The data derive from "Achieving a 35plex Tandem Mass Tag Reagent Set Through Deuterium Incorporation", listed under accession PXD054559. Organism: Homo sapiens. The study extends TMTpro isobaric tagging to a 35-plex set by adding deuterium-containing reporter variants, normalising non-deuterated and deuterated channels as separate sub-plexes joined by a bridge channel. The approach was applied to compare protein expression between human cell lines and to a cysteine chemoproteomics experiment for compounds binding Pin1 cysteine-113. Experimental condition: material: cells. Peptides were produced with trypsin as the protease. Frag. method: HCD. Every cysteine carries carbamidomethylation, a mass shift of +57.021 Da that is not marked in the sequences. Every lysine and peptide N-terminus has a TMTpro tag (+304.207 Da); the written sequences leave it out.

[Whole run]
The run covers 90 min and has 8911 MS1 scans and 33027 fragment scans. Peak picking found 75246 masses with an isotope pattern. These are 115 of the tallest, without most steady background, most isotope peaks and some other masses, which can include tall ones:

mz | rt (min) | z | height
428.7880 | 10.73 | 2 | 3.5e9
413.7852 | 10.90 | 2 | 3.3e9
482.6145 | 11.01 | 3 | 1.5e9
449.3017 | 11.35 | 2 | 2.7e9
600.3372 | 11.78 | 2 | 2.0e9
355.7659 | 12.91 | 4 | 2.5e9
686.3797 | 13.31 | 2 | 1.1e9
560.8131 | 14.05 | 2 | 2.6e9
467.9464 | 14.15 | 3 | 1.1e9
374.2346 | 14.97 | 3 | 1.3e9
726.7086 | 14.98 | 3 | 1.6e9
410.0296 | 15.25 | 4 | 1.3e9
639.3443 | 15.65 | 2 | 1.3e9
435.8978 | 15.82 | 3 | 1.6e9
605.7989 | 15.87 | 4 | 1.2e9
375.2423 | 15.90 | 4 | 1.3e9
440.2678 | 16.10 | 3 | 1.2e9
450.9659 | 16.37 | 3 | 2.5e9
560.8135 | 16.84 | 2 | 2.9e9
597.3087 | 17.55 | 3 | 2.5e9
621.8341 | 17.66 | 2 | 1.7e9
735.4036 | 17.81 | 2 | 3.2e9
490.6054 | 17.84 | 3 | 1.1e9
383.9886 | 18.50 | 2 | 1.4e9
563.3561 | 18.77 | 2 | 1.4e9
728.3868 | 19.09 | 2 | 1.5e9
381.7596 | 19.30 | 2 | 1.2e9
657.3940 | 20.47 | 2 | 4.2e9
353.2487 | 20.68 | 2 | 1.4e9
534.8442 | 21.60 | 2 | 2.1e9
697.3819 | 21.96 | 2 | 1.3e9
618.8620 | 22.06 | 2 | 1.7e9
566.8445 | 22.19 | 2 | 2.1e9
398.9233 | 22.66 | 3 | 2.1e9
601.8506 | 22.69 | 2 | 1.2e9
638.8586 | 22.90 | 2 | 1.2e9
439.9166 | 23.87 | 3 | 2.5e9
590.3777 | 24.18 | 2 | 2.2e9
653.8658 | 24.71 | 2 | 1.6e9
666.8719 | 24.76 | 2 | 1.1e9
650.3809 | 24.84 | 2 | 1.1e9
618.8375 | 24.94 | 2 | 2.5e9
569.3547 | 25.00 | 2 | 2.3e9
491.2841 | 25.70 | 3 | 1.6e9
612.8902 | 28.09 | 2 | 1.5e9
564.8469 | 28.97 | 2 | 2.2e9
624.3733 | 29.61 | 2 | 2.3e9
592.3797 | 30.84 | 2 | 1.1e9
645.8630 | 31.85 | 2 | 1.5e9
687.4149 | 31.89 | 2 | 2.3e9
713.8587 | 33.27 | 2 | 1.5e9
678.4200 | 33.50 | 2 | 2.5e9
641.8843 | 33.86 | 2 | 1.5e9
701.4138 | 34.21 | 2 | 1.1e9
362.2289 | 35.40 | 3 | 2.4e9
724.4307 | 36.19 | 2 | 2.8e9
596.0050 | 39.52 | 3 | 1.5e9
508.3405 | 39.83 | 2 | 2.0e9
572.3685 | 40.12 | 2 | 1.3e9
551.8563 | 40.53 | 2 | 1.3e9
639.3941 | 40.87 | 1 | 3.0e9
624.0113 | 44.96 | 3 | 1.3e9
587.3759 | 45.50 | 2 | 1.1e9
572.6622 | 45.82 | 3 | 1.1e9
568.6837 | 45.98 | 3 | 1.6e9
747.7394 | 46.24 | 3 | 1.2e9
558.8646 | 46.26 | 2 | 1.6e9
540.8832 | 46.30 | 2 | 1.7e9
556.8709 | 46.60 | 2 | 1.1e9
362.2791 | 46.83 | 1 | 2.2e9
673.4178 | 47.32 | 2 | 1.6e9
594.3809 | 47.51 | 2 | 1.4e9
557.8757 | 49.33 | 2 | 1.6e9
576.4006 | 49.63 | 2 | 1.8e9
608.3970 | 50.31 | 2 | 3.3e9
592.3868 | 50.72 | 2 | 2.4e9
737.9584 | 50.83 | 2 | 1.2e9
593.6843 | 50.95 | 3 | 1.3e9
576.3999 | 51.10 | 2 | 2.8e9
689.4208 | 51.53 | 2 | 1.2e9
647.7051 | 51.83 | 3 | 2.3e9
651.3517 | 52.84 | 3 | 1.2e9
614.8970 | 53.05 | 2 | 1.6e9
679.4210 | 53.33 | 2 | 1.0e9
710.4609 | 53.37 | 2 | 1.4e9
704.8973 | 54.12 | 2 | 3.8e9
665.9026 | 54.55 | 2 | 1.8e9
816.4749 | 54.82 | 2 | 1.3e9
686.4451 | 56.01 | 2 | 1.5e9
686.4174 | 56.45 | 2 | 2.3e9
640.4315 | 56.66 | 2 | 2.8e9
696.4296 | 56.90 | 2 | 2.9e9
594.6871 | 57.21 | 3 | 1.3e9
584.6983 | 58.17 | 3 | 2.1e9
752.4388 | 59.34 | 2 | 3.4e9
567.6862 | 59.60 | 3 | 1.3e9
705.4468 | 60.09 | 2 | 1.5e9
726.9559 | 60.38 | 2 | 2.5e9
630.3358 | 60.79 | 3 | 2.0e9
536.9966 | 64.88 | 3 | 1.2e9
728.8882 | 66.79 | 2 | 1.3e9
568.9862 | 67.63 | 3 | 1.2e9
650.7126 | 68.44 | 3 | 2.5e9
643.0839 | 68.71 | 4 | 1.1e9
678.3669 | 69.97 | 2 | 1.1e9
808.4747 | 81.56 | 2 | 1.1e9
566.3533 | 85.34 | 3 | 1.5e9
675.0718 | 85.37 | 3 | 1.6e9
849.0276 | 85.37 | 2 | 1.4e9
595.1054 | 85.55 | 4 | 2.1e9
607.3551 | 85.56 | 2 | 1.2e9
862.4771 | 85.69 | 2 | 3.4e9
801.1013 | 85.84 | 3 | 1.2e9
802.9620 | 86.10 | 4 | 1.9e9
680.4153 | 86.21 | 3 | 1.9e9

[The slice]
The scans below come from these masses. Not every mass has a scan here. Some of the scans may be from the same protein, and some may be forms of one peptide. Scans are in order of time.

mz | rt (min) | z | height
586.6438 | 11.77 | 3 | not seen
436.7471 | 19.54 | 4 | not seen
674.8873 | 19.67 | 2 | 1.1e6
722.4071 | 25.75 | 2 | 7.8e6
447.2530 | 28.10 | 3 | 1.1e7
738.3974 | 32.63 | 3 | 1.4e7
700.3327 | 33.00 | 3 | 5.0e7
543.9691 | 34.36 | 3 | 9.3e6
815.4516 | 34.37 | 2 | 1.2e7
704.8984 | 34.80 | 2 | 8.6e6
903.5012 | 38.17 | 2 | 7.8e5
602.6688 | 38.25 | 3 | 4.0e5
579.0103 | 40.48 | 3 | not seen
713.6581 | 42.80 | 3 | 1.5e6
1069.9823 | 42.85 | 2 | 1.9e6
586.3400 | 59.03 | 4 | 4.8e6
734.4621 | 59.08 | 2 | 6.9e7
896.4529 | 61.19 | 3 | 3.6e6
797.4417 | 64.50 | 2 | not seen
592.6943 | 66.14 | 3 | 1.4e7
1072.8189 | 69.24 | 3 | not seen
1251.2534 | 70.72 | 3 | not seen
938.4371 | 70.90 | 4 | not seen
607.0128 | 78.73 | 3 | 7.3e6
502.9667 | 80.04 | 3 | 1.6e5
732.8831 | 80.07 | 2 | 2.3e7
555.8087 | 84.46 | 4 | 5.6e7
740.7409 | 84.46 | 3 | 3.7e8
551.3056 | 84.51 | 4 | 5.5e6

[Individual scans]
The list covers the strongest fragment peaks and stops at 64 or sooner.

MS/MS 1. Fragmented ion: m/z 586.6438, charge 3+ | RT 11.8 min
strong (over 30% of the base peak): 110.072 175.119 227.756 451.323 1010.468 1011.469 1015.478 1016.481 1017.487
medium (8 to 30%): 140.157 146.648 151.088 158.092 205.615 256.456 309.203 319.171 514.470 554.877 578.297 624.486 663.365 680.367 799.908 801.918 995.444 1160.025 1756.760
Labelled peaks: none made
First choice: no reliable match

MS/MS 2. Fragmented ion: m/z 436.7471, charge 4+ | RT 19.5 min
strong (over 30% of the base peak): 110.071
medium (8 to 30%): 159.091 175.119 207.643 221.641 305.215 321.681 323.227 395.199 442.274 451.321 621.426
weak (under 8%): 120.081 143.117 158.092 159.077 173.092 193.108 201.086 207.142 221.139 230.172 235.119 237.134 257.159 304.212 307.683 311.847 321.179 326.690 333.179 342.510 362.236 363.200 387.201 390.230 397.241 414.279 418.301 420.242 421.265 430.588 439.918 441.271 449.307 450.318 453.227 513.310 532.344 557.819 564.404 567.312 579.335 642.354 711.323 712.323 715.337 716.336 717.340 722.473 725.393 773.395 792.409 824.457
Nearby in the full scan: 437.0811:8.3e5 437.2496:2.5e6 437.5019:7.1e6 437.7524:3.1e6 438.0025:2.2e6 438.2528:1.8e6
Labelled peaks: none made
First choice: not identified

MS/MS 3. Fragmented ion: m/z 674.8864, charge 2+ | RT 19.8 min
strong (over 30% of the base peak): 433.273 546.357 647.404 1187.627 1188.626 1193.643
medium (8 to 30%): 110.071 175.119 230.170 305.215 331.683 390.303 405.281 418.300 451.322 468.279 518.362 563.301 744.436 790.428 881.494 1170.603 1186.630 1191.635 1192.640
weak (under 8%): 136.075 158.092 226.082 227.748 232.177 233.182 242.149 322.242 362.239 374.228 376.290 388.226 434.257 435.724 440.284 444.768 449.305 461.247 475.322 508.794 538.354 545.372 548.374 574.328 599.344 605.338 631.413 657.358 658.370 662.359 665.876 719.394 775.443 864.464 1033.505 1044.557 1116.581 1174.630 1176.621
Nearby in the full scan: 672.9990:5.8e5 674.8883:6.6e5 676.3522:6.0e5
Labelled peaks:
y(1) 175.12
y(4) 461.25
y(5) 574.33
y(7) 744.44
y(8) 881.49
b(1) 468.28
b(2) 605.34
b(3) 662.36
b(4) 775.44
b(4)^2 388.23
b(5)^2 444.77
b(6)^2 508.79
y(1)-NH3 158.09
y(8)-NH3 864.46
a(1) 440.28
precursor-H2O^2 665.88
imm H 110.07
imm Y 136.08
tag ion 305.22
First choice: YHGILQASR
Reliability: 0.99

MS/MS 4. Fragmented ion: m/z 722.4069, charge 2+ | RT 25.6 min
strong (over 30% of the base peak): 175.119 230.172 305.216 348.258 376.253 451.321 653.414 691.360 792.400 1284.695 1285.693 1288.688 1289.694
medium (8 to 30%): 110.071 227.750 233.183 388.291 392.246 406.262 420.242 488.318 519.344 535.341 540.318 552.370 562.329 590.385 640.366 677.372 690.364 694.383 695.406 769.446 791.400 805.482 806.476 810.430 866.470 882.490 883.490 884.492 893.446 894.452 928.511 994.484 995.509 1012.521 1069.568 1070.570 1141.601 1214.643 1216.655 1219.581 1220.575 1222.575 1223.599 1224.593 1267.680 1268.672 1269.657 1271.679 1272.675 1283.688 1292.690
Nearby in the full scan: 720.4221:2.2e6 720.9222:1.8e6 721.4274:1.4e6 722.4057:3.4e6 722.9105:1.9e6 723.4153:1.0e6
Labelled peaks:
y(1) 451.32
y(2) 552.37
y(3) 653.41
y(5) 882.49
b(1) 376.25
b(2) 562.33
b(4) 791.40
y(2)-NH3 535.34
a(1) 348.26
tag ion 305.22
First choice: AWNDTTK
Reliability: 0.95

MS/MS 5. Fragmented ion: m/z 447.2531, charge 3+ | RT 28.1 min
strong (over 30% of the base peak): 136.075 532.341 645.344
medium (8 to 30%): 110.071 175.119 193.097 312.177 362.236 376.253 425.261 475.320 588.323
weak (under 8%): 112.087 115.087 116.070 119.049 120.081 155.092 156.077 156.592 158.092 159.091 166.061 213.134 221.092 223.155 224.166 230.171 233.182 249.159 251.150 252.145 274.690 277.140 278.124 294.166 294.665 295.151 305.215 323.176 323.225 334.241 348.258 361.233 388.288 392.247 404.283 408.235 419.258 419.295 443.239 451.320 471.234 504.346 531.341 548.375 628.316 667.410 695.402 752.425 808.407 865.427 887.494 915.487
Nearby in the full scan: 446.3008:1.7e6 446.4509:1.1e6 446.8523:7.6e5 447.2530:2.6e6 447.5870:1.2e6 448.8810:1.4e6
Labelled peaks:
y(1) 175.12
y(2) 312.18
y(2)^2 156.59
y(3) 425.26
y(3)^2 213.13
y(4) 588.32
y(4)^2 294.67
y(5) 645.34
y(5)^2 323.18
y(6) 808.41
y(7) 865.43
b(1) 362.24
b(2) 475.32
b(3) 532.34
b(4) 695.40
b(5) 752.43
b(6) 915.49
y(1)-NH3 158.09
y(2)-H2O 294.17
y(2)-NH3 295.15
y(3)-NH3 408.24
y(5)-NH3 628.32
a(1) 334.24
a(3) 504.35
a(4) 667.41
a(6) 887.49
internal GY-CO 193.10
internal GY 221.09
internal LH-CO 223.16
internal LH 251.15
internal GYLH 471.23
imm H 110.07
imm R-NH3 112.09
imm Y 136.08
tag ion 305.22
First choice: GIGYGYLHR
Reliability: 0.99

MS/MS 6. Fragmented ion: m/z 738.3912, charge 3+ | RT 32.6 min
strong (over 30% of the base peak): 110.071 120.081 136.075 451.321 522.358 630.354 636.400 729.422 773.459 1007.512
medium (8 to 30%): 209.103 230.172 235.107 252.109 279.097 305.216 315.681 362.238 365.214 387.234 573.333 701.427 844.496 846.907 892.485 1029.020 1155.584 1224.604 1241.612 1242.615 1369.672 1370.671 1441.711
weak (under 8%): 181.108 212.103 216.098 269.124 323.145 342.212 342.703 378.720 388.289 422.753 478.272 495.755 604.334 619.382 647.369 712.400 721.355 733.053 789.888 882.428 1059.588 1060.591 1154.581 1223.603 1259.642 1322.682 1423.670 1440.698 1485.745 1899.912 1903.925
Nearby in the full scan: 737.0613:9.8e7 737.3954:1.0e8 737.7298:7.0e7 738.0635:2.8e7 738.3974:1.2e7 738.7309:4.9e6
Labelled peaks:
y(1) 451.32
y(2) 522.36
y(3) 636.40
y(4) 773.46
y(4)^2 387.23
y(5) 844.50
y(5)^2 422.75
y(7) 1059.59
b(1) 362.24
b(3) 573.33
b(4) 630.35
b(5) 729.42
b(6) 892.49
b(7) 1007.51
b(8) 1154.58
b(9) 1241.61
b(10) 1369.67
b(11) 1440.70
y(4)-NH3^2 378.72
y(6)-NH3^2 478.27
b(5)-NH3 712.40
b(9)-H2O 1223.60
a(5) 701.43
internal AH-CO 181.11
internal AH 209.10
internal PN 212.10
internal SQ 216.10
internal FS 235.11
internal HN 252.11
internal PNG 269.12
internal YD 279.10
internal AHN 323.15
imm H 110.07
imm F 120.08
imm Y 136.08
tag ion 305.22
b(9) 13C 1242.62
b(10) 13C 1370.67
First choice: GPNGVYDFSQAHNAK
Reliability: 0.99

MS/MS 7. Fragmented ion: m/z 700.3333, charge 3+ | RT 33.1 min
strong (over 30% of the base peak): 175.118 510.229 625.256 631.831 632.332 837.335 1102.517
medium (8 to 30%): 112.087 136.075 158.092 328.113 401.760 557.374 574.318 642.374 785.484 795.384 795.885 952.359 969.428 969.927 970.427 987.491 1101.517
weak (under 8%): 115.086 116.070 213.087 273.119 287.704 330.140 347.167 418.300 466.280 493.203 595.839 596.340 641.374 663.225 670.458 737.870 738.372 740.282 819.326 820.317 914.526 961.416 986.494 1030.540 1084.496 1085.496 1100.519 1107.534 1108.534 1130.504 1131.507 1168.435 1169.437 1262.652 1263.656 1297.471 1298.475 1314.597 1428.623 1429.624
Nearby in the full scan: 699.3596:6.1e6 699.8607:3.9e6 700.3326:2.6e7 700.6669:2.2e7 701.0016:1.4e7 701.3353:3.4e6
Labelled peaks:
y(1) 175.12
y(3) 347.17
y(4) 510.23
y(5) 625.26
y(6) 740.28
y(7) 837.34
y(8) 952.36
y(10) 1168.44
y(11) 1297.47
b(1) 418.30
b(2)^2 287.70
b(4)^2 401.76
b(5)^2 466.28
b(7)^2 574.32
b(8) 1262.65
b(8)^2 631.83
b(10)^2 737.87
b(11)^2 795.38
y(1)-NH3 158.09
y(2)-NH3 273.12
y(3)-NH3 330.14
y(4)-NH3 493.20
y(7)-H2O 819.33
y(7)-NH3 820.32
b(2)-NH3 557.37
b(3)-NH3 670.46
b(4)-NH3 785.48
b(5)-NH3 914.53
internal DP 213.09
internal DDP 328.11
internal PDDYGD 663.23
imm R-NH3 112.09
imm Y 136.08
b(8)^2 13C 632.33
b(10)^2 13C 738.37
y(10) 13C 1169.44
b(8) 13C 1263.66
y(11) 13C 1298.48
First choice: IRLDETDDPDDYGDR
Reliability: 0.99

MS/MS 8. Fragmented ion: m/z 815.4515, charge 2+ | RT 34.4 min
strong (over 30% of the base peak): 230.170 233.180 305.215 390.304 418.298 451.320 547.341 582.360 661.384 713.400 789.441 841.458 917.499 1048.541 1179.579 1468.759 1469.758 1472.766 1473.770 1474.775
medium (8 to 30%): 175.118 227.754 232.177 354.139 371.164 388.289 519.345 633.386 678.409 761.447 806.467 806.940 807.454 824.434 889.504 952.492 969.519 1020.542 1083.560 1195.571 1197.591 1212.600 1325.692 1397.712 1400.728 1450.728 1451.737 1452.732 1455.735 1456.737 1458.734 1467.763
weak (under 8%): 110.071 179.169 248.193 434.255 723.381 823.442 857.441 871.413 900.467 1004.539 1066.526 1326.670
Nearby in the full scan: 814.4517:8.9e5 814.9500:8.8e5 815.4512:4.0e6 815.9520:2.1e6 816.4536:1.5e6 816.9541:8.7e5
Labelled peaks:
y(1) 451.32
y(2) 582.36
y(3) 713.40
y(4) 841.46
y(5) 969.52
y(6) 1083.56
y(7) 1212.60
b(1) 418.30
b(2) 547.34
b(3) 661.38
b(4) 789.44
b(5) 917.50
b(6) 1048.54
b(7) 1179.58
y(4)-H2O 823.44
y(4)-NH3 824.43
y(5)-NH3 952.49
y(6)-NH3 1066.53
y(7)-NH3 1195.57
b(5)-NH3 900.47
a(1) 390.30
a(2) 519.35
a(3) 633.39
a(4) 761.45
a(5) 889.50
a(6) 1020.54
precursor-NH3^2 806.94
internal NQQ 371.16
tag ion 305.22
First choice: LENQQMMK
Reliability: 0.99

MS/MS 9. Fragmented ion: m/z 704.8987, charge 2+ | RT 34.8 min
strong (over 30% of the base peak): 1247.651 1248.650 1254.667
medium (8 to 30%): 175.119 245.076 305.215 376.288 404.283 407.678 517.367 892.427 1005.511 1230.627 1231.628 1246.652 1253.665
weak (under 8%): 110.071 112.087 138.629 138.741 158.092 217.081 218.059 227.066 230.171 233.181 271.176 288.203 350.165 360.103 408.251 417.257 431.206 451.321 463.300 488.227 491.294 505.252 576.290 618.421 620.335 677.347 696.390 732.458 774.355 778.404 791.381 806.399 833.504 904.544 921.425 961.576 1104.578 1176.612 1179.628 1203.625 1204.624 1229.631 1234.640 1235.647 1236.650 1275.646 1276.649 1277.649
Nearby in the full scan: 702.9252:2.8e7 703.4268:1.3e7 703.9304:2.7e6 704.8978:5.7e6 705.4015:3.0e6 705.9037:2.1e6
Labelled peaks: none made
First choice: no reliable match

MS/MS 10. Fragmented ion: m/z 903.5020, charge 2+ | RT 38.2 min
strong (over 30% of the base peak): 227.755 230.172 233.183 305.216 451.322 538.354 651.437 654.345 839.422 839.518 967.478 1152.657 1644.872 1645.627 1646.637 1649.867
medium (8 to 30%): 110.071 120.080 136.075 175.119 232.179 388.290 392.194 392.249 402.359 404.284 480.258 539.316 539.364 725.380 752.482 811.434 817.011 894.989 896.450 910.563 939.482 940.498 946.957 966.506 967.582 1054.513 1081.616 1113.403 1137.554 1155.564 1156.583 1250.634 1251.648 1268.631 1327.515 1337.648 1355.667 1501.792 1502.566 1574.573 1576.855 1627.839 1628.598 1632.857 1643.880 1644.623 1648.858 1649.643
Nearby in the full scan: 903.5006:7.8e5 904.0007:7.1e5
Labelled peaks:
y(1) 451.32
y(2) 538.35
y(3) 651.44
y(4) 752.48
y(5) 839.52
y(6) 910.56
y(7) 967.58
y(8) 1081.62
y(9) 1152.66
b(1) 392.25
b(2) 539.32
b(3) 654.35
b(4) 725.38
b(5) 839.42
b(6) 896.45
b(7) 967.48
b(8) 1054.51
b(9) 1155.56
b(10) 1268.63
b(11) 1355.67
b(9)-H2O 1137.55
b(10)-H2O 1250.63
a(5) 811.43
a(7) 939.48
precursor-NH3^2 894.99
imm F 120.08
tag ion 305.22
First choice: SFDANGASTLSK
Reliability: 0.99

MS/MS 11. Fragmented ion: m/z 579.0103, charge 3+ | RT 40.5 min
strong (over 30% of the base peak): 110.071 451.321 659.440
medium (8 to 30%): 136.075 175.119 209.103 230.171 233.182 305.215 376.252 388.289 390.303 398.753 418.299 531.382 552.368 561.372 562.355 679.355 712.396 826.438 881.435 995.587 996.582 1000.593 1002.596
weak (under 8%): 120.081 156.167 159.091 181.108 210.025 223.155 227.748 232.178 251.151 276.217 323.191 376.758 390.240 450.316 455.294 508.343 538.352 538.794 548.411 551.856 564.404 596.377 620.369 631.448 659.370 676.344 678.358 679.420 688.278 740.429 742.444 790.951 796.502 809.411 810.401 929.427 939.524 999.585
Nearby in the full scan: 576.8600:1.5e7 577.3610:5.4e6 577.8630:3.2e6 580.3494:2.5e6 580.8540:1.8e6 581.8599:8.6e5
Labelled peaks:
y(1) 451.32
y(2) 552.37
y(3) 712.40
y(4) 826.44
y(5) 939.52
y(6)^2 538.79
y(8)^2 659.37
b(1) 418.30
b(2) 531.38
b(3) 659.44
b(4) 796.50
b(4)^2 398.75
b(5)^2 455.29
y(4)-NH3 809.41
b(4)-NH3^2 390.24
a(1) 390.30
a(3) 631.45
internal HL-CO 223.16
internal HL 251.15
imm H 110.07
tag ion 305.22
First choice: LLQHLNCTK
Reliability: 0.99
Another precursor seems to contribute: ASSEMALYQK/3 at m/z 579.32, with b(4) 679.36, y(3) 742.44, b(5) 810.40, b(6) 881.44

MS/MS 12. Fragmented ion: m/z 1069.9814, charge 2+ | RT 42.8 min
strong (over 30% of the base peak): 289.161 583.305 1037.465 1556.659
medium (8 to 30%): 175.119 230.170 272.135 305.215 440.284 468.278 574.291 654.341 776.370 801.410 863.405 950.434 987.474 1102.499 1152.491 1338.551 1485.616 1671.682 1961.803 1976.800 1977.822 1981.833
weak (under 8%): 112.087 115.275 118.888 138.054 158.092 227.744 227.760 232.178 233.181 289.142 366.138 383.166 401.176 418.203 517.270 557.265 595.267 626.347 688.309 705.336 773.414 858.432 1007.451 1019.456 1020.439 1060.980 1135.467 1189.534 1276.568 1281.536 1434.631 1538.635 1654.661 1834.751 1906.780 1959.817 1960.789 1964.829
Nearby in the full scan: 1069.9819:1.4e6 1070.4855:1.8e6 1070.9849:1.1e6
Labelled peaks:
y(1) 175.12
y(2) 289.16
y(3) 418.20
y(4) 517.27
y(5) 574.29
y(6) 705.34
y(7) 776.37
y(8) 863.41
y(9) 950.43
y(10) 1037.47
y(11) 1152.49
y(12) 1281.54
y(13) 1338.55
y(14) 1485.62
y(15) 1556.66
y(16) 1671.68
b(1) 468.28
b(2) 583.31
b(3) 654.34
b(4) 801.41
b(5) 858.43
b(6) 987.47
b(7) 1102.50
b(8) 1189.53
b(9) 1276.57
b(11) 1434.63
b(16) 1964.83
y(1)-NH3 158.09
y(2)-NH3 272.14
y(3)-NH3 401.18
y(5)-NH3 557.27
y(6)-NH3 688.31
y(10)-H2O 1019.46
y(10)-NH3 1020.44
y(11)-NH3 1135.47
y(15)-H2O 1538.64
y(16)-NH3 1654.66
a(1) 440.28
a(3) 626.35
a(4) 773.41
precursor-H2O^2 1060.98
imm R-NH3 112.09
tag ion 305.22
First choice: YDAFGEDSSSAMGVENR
Reliability: 0.99

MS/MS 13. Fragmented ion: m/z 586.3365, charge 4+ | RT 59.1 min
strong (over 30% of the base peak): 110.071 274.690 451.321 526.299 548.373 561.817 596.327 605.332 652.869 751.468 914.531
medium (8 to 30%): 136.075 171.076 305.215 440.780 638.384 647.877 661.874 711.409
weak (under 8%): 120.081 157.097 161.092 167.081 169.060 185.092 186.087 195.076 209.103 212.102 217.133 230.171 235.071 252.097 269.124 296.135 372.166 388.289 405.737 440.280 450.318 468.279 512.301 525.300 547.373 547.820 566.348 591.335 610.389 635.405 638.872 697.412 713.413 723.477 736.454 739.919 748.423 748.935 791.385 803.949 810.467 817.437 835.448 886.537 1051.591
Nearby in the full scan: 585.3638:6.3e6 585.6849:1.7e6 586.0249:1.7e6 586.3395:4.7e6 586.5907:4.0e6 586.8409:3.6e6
Labelled peaks:
y(1) 451.32
y(2) 548.37
y(2)^2 274.69
y(3) 635.41
y(4) 736.45
b(1) 468.28
b(2) 525.30
b(3) 638.38
b(4) 751.47
b(5) 914.53
b(6) 1051.59
b(6)^2 526.30
b(7)^2 561.82
b(8)^2 605.33
b(9)^2 661.87
b(10)^2 711.41
b(11)^2 739.92
b(12)^2 803.95
b(8)-H2O^2 596.33
b(9)-H2O^2 652.87
a(1) 440.28
a(3) 610.39
a(4) 723.48
a(5) 886.54
internal VG 157.10
internal SP-H2O 167.08
internal SP 185.09
internal GQ 186.09
internal HA 209.10
internal HAS 296.14
internal YHA 372.17
imm H 110.07
imm Y 136.08
tag ion 305.22
First choice: YGLIYHASLVGQTSPK
Reliability: 0.90

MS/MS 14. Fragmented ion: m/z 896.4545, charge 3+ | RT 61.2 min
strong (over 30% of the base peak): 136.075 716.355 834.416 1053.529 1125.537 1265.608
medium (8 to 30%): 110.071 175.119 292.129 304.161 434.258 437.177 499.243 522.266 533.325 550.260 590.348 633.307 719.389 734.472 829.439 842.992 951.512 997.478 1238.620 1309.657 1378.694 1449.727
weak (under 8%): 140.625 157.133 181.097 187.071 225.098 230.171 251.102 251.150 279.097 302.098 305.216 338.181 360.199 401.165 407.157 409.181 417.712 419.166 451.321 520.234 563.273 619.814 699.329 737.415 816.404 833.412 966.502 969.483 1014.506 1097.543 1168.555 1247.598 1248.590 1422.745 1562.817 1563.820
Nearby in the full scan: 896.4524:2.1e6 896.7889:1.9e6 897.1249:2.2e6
Labelled peaks:
y(1) 175.12
y(2) 304.16
y(4) 520.23
y(6) 716.36
y(7) 829.44
y(8) 966.50
y(9) 1053.53
y(10) 1168.56
y(11) 1265.61
y(11)^2 633.31
y(12) 1378.69
y(13) 1449.73
y(14) 1562.82
b(1) 434.26
b(2) 533.33
b(3) 590.35
b(4) 719.39
b(5) 834.42
b(6) 997.48
b(7) 1125.54
b(8) 1238.62
b(9) 1309.66
b(10) 1422.75
y(6)-NH3 699.33
y(11)-H2O 1247.60
y(11)-NH3 1248.59
b(5)-H2O 816.40
a(6) 969.48
a(7) 1097.54
internal GE 187.07
internal SH 225.10
internal DY-CO 251.10
internal HL 251.15
internal DY 279.10
internal YQ 292.13
internal GED 302.10
internal SHL 338.18
internal VGED 401.17
internal DYQ 407.16
internal PDSH 437.18
internal PDSHL 550.26
imm H 110.07
imm Y 136.08
tag ion 305.22
y(14) 13C 1563.82
First choice: EVGEDYQIAIPDSHLPVSEER
Reliability: 0.99

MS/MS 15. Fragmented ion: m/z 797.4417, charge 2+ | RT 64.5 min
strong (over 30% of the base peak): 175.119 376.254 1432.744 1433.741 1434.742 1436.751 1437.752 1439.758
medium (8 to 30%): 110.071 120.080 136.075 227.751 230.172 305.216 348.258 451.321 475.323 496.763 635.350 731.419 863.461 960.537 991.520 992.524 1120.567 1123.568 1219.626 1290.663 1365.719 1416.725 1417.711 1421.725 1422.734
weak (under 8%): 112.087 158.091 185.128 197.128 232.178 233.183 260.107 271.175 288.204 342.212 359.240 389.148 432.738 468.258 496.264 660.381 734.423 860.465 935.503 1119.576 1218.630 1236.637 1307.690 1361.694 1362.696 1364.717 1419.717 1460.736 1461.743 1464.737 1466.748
Labelled peaks:
y(1) 175.12
y(2) 288.20
y(3) 359.24
y(6) 660.38
y(7) 731.42
y(8) 860.47
y(10) 1119.58
y(11) 1218.63
b(1) 376.25
b(2) 475.32
b(3) 635.35
b(4) 734.42
b(5) 863.46
b(7) 991.52
y(1)-NH3 158.09
y(2)-NH3 271.18
y(3)-NH3 342.21
a(1) 348.26
internal AGM 260.11
internal CVE 389.15
imm R-NH3 112.09
tag ion 305.22
b(7) 13C 992.52
First choice: AVCVEAGMIALR
Reliability: 0.99

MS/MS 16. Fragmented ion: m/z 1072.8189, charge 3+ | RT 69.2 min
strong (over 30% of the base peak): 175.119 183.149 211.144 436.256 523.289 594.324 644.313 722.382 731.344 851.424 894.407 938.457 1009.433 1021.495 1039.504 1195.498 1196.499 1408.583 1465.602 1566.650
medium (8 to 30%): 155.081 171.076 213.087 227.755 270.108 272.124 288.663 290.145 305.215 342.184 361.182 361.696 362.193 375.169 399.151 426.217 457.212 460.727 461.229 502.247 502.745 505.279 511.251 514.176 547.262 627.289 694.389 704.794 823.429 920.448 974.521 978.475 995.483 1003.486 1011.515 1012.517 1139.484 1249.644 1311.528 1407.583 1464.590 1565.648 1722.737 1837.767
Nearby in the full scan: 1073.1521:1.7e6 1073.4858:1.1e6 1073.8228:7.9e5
Labelled peaks:
y(1) 175.12
y(2) 290.15
y(3) 361.18
y(4) 547.26
y(5) 644.31
y(6) 731.34
y(7) 894.41
y(8) 1009.43
y(10) 1195.50
y(12) 1407.58
y(13) 1464.59
y(14) 1565.65
b(1) 436.26
b(2) 523.29
b(3) 594.32
b(4) 722.38
b(5) 851.42
b(6) 938.46
b(7) 1039.50
b(9) 1249.64
y(5)-NH3 627.29
b(2)-H2O 505.28
b(6)-H2O 920.45
b(7)-H2O 1021.50
a(4) 694.39
a(5) 823.43
a(7) 1011.52
internal GP 155.08
internal PI-CO 183.15
internal PI 211.14
internal PD 213.09
internal GPD 270.11
internal N(deam)GV 272.12
internal PIM 342.18
internal PDGE 399.15
internal PIMN(deam) 457.21
internal PDGED 514.18
tag ion 305.22
a(7) 13C 1012.52
y(10) 13C 1196.50
y(12) 13C 1408.58
y(14) 13C 1566.65
First choice: MSAQESTPIMN(deam)GVTGPDGEDYSPWADR
Reliability: 0.90

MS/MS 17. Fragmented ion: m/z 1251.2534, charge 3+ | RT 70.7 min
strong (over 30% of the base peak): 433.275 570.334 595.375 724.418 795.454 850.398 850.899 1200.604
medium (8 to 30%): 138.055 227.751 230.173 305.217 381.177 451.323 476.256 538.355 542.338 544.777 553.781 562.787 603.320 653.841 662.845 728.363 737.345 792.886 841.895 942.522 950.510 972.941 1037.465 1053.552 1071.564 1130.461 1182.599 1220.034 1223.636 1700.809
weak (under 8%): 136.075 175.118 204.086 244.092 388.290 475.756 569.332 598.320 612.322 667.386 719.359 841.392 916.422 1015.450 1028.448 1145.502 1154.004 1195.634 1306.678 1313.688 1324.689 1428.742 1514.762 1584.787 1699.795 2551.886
Labelled peaks:
y(1) 451.32
y(2) 538.36
y(3) 595.38
y(4) 724.42
y(5) 795.45
y(6) 942.52
y(7) 1071.56
y(8) 1200.60
y(9) 1313.69
y(11) 1514.76
b(1) 433.28
b(2) 570.33
b(3) 667.39
b(6) 950.51
b(6)^2 475.76
b(8)^2 562.79
b(9) 1223.64
b(9)^2 612.32
b(10) 1324.69
b(10)^2 662.85
b(11)^2 728.36
b(12)^2 792.89
b(13) 1699.80
b(13)^2 850.40
b(15)^2 972.94
b(16)^2 1037.47
y(7)-H2O 1053.55
y(8)-H2O 1182.60
b(8)-H2O^2 553.78
b(9)-H2O^2 603.32
b(10)-H2O 1306.68
b(10)-H2O^2 653.84
b(11)-H2O^2 719.36
b(13)-H2O^2 841.39
b(13)-NH3^2 841.90
b(16)-H2O^2 1028.45
b(18)-NH3^2 1154.00
a(2) 542.34
a(9) 1195.63
internal NE 244.09
internal PPAD 381.18
imm Y 136.08
tag ion 305.22
b(6)^2 13C 476.26
b(13)^2 13C 850.90
b(13) 13C 1700.81
First choice: QHPPADSSVTMEDMNEYSNIEEFAEGSK via the M+1 peak
Reliability: 0.95

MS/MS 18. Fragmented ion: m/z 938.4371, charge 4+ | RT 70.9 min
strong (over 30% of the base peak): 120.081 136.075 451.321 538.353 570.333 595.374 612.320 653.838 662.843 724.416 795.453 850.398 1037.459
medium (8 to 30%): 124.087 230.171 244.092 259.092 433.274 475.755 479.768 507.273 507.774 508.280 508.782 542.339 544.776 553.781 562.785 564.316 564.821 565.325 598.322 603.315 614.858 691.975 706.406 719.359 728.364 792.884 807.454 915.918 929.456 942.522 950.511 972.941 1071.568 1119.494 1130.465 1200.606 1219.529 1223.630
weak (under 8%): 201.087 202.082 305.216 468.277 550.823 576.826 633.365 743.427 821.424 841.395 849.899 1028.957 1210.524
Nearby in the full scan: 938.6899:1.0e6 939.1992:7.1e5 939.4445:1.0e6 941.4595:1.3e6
Labelled peaks:
y(1) 451.32
y(2) 538.35
y(3) 595.37
y(4) 724.42
y(5) 795.45
y(6) 942.52
y(7) 1071.57
y(8) 1200.61
b(1) 433.27
b(2) 570.33
b(6) 950.51
b(6)^2 475.76
b(8)^2 562.79
b(9) 1223.63
b(9)^2 612.32
b(10)^2 662.84
b(11)^2 728.36
b(12)^2 792.88
b(13)^2 850.40
b(14)^2 915.92
b(15)^2 972.94
b(16)^2 1037.46
b(19)^2 1219.53
y(4)-H2O 706.41
b(8)-H2O^2 553.78
b(9)-H2O^2 603.32
b(10)-H2O^2 653.84
b(11)-H2O^2 719.36
b(13)-H2O^2 841.40
b(16)-NH3^2 1028.96
b(19)-H2O^2 1210.52
a(2) 542.34
internal AE 201.09
internal SN 202.08
internal NE 244.09
internal EE 259.09
imm F 120.08
imm Y 136.08
tag ion 305.22
First choice: QHPPADSSVTMEDMNEYSNIEEFAEGSK
Reliability: 0.99

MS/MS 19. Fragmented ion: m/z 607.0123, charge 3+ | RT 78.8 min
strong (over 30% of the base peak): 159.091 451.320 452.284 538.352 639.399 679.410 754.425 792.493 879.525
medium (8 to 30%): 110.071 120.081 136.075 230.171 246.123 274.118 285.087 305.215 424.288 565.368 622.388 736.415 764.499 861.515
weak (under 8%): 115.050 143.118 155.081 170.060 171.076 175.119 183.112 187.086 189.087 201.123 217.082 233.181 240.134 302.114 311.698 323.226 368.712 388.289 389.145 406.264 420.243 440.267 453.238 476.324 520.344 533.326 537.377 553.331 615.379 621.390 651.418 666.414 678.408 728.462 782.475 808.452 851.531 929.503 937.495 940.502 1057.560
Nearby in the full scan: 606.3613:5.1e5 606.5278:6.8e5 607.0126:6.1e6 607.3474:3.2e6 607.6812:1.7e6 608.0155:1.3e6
Labelled peaks:
y(1) 451.32
y(2) 538.35
y(3) 639.40
y(4) 754.43
y(5) 940.50
b(1) 452.28
b(2) 565.37
b(3) 622.39
b(4) 679.41
b(5) 792.49
b(6) 879.53
y(2)-H2O 520.34
y(3)-H2O 621.39
y(4)-H2O 736.42
y(4)-H2O^2 368.71
b(6)-H2O 861.52
a(1) 424.29
a(2) 537.38
a(4) 651.42
a(5) 764.50
a(6) 851.53
internal GG 115.05
internal TS-H2O 171.08
internal LS-H2O 183.11
internal TS 189.09
internal LS 201.12
internal DT 217.08
internal SW-CO 246.12
internal SW 274.12
internal WD 302.11
internal SWD 389.15
imm F 120.08
imm W 159.09
tag ion 305.22
First choice: FIGGLSWDTSK
Reliability: 0.99

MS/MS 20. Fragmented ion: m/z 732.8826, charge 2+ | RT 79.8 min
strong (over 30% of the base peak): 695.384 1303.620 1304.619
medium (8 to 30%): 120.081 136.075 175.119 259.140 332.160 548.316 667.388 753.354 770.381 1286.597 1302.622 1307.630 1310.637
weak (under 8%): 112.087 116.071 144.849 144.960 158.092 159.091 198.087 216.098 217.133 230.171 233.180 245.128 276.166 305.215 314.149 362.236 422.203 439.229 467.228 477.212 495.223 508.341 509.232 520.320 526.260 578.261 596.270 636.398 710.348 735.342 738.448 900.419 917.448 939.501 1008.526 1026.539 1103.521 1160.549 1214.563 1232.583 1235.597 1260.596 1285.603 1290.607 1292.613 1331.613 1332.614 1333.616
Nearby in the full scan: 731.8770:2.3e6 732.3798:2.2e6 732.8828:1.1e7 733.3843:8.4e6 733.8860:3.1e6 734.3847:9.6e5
Labelled peaks:
y(1) 175.12
y(2) 276.17
y(3) 439.23
y(4) 526.26
y(6) 770.38
y(7) 917.45
y(8) 1103.52
b(1) 362.24
b(2) 548.32
b(3) 695.38
b(5) 939.50
b(6) 1026.54
y(1)-NH3 158.09
y(2)-NH3 259.14
y(3)-NH3 422.20
y(4)-NH3 509.23
y(6)-NH3 753.35
y(7)-NH3 900.42
b(6)-H2O 1008.53
a(2) 520.32
a(3) 667.39
internal PFS-H2O 314.15
internal PFS 332.16
internal PFSY 495.22
internal PFSYT 596.27
imm R-NH3 112.09
imm F 120.08
imm Y 136.08
imm W 159.09
tag ion 305.22
First choice: GWFPFSYTR
Reliability: 0.99

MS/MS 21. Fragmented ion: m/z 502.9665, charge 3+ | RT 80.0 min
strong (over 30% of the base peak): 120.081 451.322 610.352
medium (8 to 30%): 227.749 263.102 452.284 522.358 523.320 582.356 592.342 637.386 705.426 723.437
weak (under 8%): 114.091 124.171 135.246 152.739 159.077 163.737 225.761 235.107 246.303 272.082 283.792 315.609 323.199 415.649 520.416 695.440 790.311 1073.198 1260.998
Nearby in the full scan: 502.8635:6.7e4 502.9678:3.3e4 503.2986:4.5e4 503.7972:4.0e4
Labelled peaks:
y(1) 451.32
y(2) 522.36
y(3) 637.39
b(1) 452.28
b(2) 523.32
b(3) 610.35
b(4) 723.44
b(3)-H2O 592.34
b(4)-H2O 705.43
a(3) 582.36
a(4) 695.44
internal AS 159.08
internal FD-CO 235.11
internal FD 263.10
imm F 120.08
First choice: FASLFDAK
Reliability: 0.99

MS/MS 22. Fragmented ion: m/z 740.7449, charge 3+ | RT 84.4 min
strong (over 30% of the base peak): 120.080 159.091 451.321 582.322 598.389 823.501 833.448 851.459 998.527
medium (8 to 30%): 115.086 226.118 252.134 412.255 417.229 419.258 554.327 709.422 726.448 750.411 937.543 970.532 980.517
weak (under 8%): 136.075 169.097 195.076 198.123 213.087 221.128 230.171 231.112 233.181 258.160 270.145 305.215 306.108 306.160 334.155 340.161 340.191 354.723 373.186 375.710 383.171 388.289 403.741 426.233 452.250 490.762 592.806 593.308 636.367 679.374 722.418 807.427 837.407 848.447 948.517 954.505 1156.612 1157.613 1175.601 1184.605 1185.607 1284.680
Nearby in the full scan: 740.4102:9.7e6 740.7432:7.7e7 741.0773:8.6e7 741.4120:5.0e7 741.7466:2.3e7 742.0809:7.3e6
Labelled peaks:
y(1) 451.32
y(2) 598.39
y(3) 726.45
y(4) 823.50
y(4)^2 412.26
y(5) 937.54
b(1) 419.26
b(2) 582.32
b(3) 679.37
b(4) 750.41
b(5) 851.46
b(6) 998.53
b(7) 1184.61
y(3)-NH3 709.42
y(4)-NH3^2 403.74
b(5)-H2O 833.45
b(6)-H2O 980.52
a(2) 554.33
a(4) 722.42
a(6) 970.53
a(7) 1156.61
internal PA 169.10
internal PQ-CO 198.12
internal PQ 226.12
internal PAT-H2O 252.13
internal PAT 270.15
internal FW-CO 306.16
internal FW 334.16
internal NPQ 340.16
internal PQF 373.19
imm F 120.08
imm Y 136.08
imm W 159.09
tag ion 305.22
a(7) 13C 1157.61
First choice: NYPATFWVNPQFK
Reliability: 0.99

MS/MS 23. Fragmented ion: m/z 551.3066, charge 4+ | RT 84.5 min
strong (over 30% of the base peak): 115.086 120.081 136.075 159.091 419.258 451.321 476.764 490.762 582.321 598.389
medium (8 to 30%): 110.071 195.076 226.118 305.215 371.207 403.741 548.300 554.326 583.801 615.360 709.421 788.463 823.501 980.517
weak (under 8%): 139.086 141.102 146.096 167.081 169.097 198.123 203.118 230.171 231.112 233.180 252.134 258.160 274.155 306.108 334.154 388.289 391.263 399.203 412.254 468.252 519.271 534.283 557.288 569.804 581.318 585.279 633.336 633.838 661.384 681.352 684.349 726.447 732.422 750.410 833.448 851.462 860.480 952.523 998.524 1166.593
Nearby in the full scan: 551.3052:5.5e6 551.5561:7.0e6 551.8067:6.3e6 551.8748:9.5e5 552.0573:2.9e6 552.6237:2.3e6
Labelled peaks: none made
First choice: no peptide assigned

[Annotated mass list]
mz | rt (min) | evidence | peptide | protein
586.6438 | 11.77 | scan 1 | unlabelled | -
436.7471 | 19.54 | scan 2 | unlabelled | -
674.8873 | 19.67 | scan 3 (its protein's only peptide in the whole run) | YHGILQASR | SLC25A19 (rests on one peptide)
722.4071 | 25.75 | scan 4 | AWNDTTK | MAGED1
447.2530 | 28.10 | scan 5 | GIGYGYLHR | GORASP2 (or a close relative)
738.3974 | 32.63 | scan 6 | GPNGVYDFSQAHNAK | MAGED1
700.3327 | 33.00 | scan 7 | IRLDETDDPDDYGDR | CAPN1
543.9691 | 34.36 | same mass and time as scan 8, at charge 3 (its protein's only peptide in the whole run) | LENQQMMK | KIF3B (rests on one peptide)
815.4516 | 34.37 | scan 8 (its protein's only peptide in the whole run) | LENQQMMK | KIF3B (rests on one peptide)
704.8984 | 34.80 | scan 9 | unlabelled | -
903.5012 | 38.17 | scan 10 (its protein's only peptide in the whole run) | SFDANGASTLSK | WAC (rests on one peptide)
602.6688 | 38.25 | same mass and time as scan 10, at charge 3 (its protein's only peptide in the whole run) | SFDANGASTLSK | WAC (rests on one peptide)
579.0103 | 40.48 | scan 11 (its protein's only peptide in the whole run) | LLQHLNCTK | CASP10 (rests on one peptide)
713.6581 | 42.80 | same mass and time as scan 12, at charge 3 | YDAFGEDSSSAMGVENR | NOP58
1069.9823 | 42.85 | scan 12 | YDAFGEDSSSAMGVENR | NOP58
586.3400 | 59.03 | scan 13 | YGLIYHASLVGQTSPK | NOP58
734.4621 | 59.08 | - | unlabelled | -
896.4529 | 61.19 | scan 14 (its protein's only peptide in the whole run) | EVGEDYQIAIPDSHLPVSEER | ARHGEF12 (rests on one peptide)
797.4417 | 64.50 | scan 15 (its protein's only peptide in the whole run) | AVCVEAGMIALR | PSMC3 (rests on one peptide)
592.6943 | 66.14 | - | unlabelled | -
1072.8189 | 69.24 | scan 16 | MSAQESTPIMN(deam)GVTGPDGEDYSPWADR | BAIAP2
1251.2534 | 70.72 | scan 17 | QHPPADSSVTMEDMNEYSNIEEFAEGSK via the M+1 peak | HNRNPDL
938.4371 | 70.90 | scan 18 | QHPPADSSVTMEDMNEYSNIEEFAEGSK | HNRNPDL
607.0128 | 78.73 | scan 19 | FIGGLSWDTSK | HNRNPDL
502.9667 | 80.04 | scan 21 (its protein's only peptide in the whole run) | FASLFDAK | NR1D2 (rests on one peptide)
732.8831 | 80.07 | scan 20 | GWFPFSYTR | BAIAP2
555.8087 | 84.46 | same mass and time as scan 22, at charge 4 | NYPATFWVNPQFK | CAPN1
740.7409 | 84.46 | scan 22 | NYPATFWVNPQFK | CAPN1
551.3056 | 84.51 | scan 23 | unlabelled | -

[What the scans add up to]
- Scans 4 and 6: 2 peptides of Melanoma-associated antigen D1 (MAGED1, Q9Y5V3). These scans cover residues 87-101 and 183-189 of its 778 residues.
- Scans 7 and 22: 2 peptides of Calpain-1 catalytic subunit (CAPN1, P07384). These scans cover residues 386-413 of its 714 residues.
- Scans 12 and 13: 2 peptides of Nucleolar protein 58 (NOP58, Q9Y2X3). These scans cover residues 338-353 and 372-388 of its 529 residues.
- Scans 16 and 20: 2 peptides of BAR/IMD domain-containing adapter protein 2 (BAIAP2, Q9UQB8). These scans cover residues 290-316 and 425-433 of its 552 residues.
- Scans 17, 18 and 19: 2 peptides of Heterogeneous nuclear ribonucleoprotein D-like (HNRNPDL, O14979). These scans cover residues 110-137 and 151-161 of its 420 residues.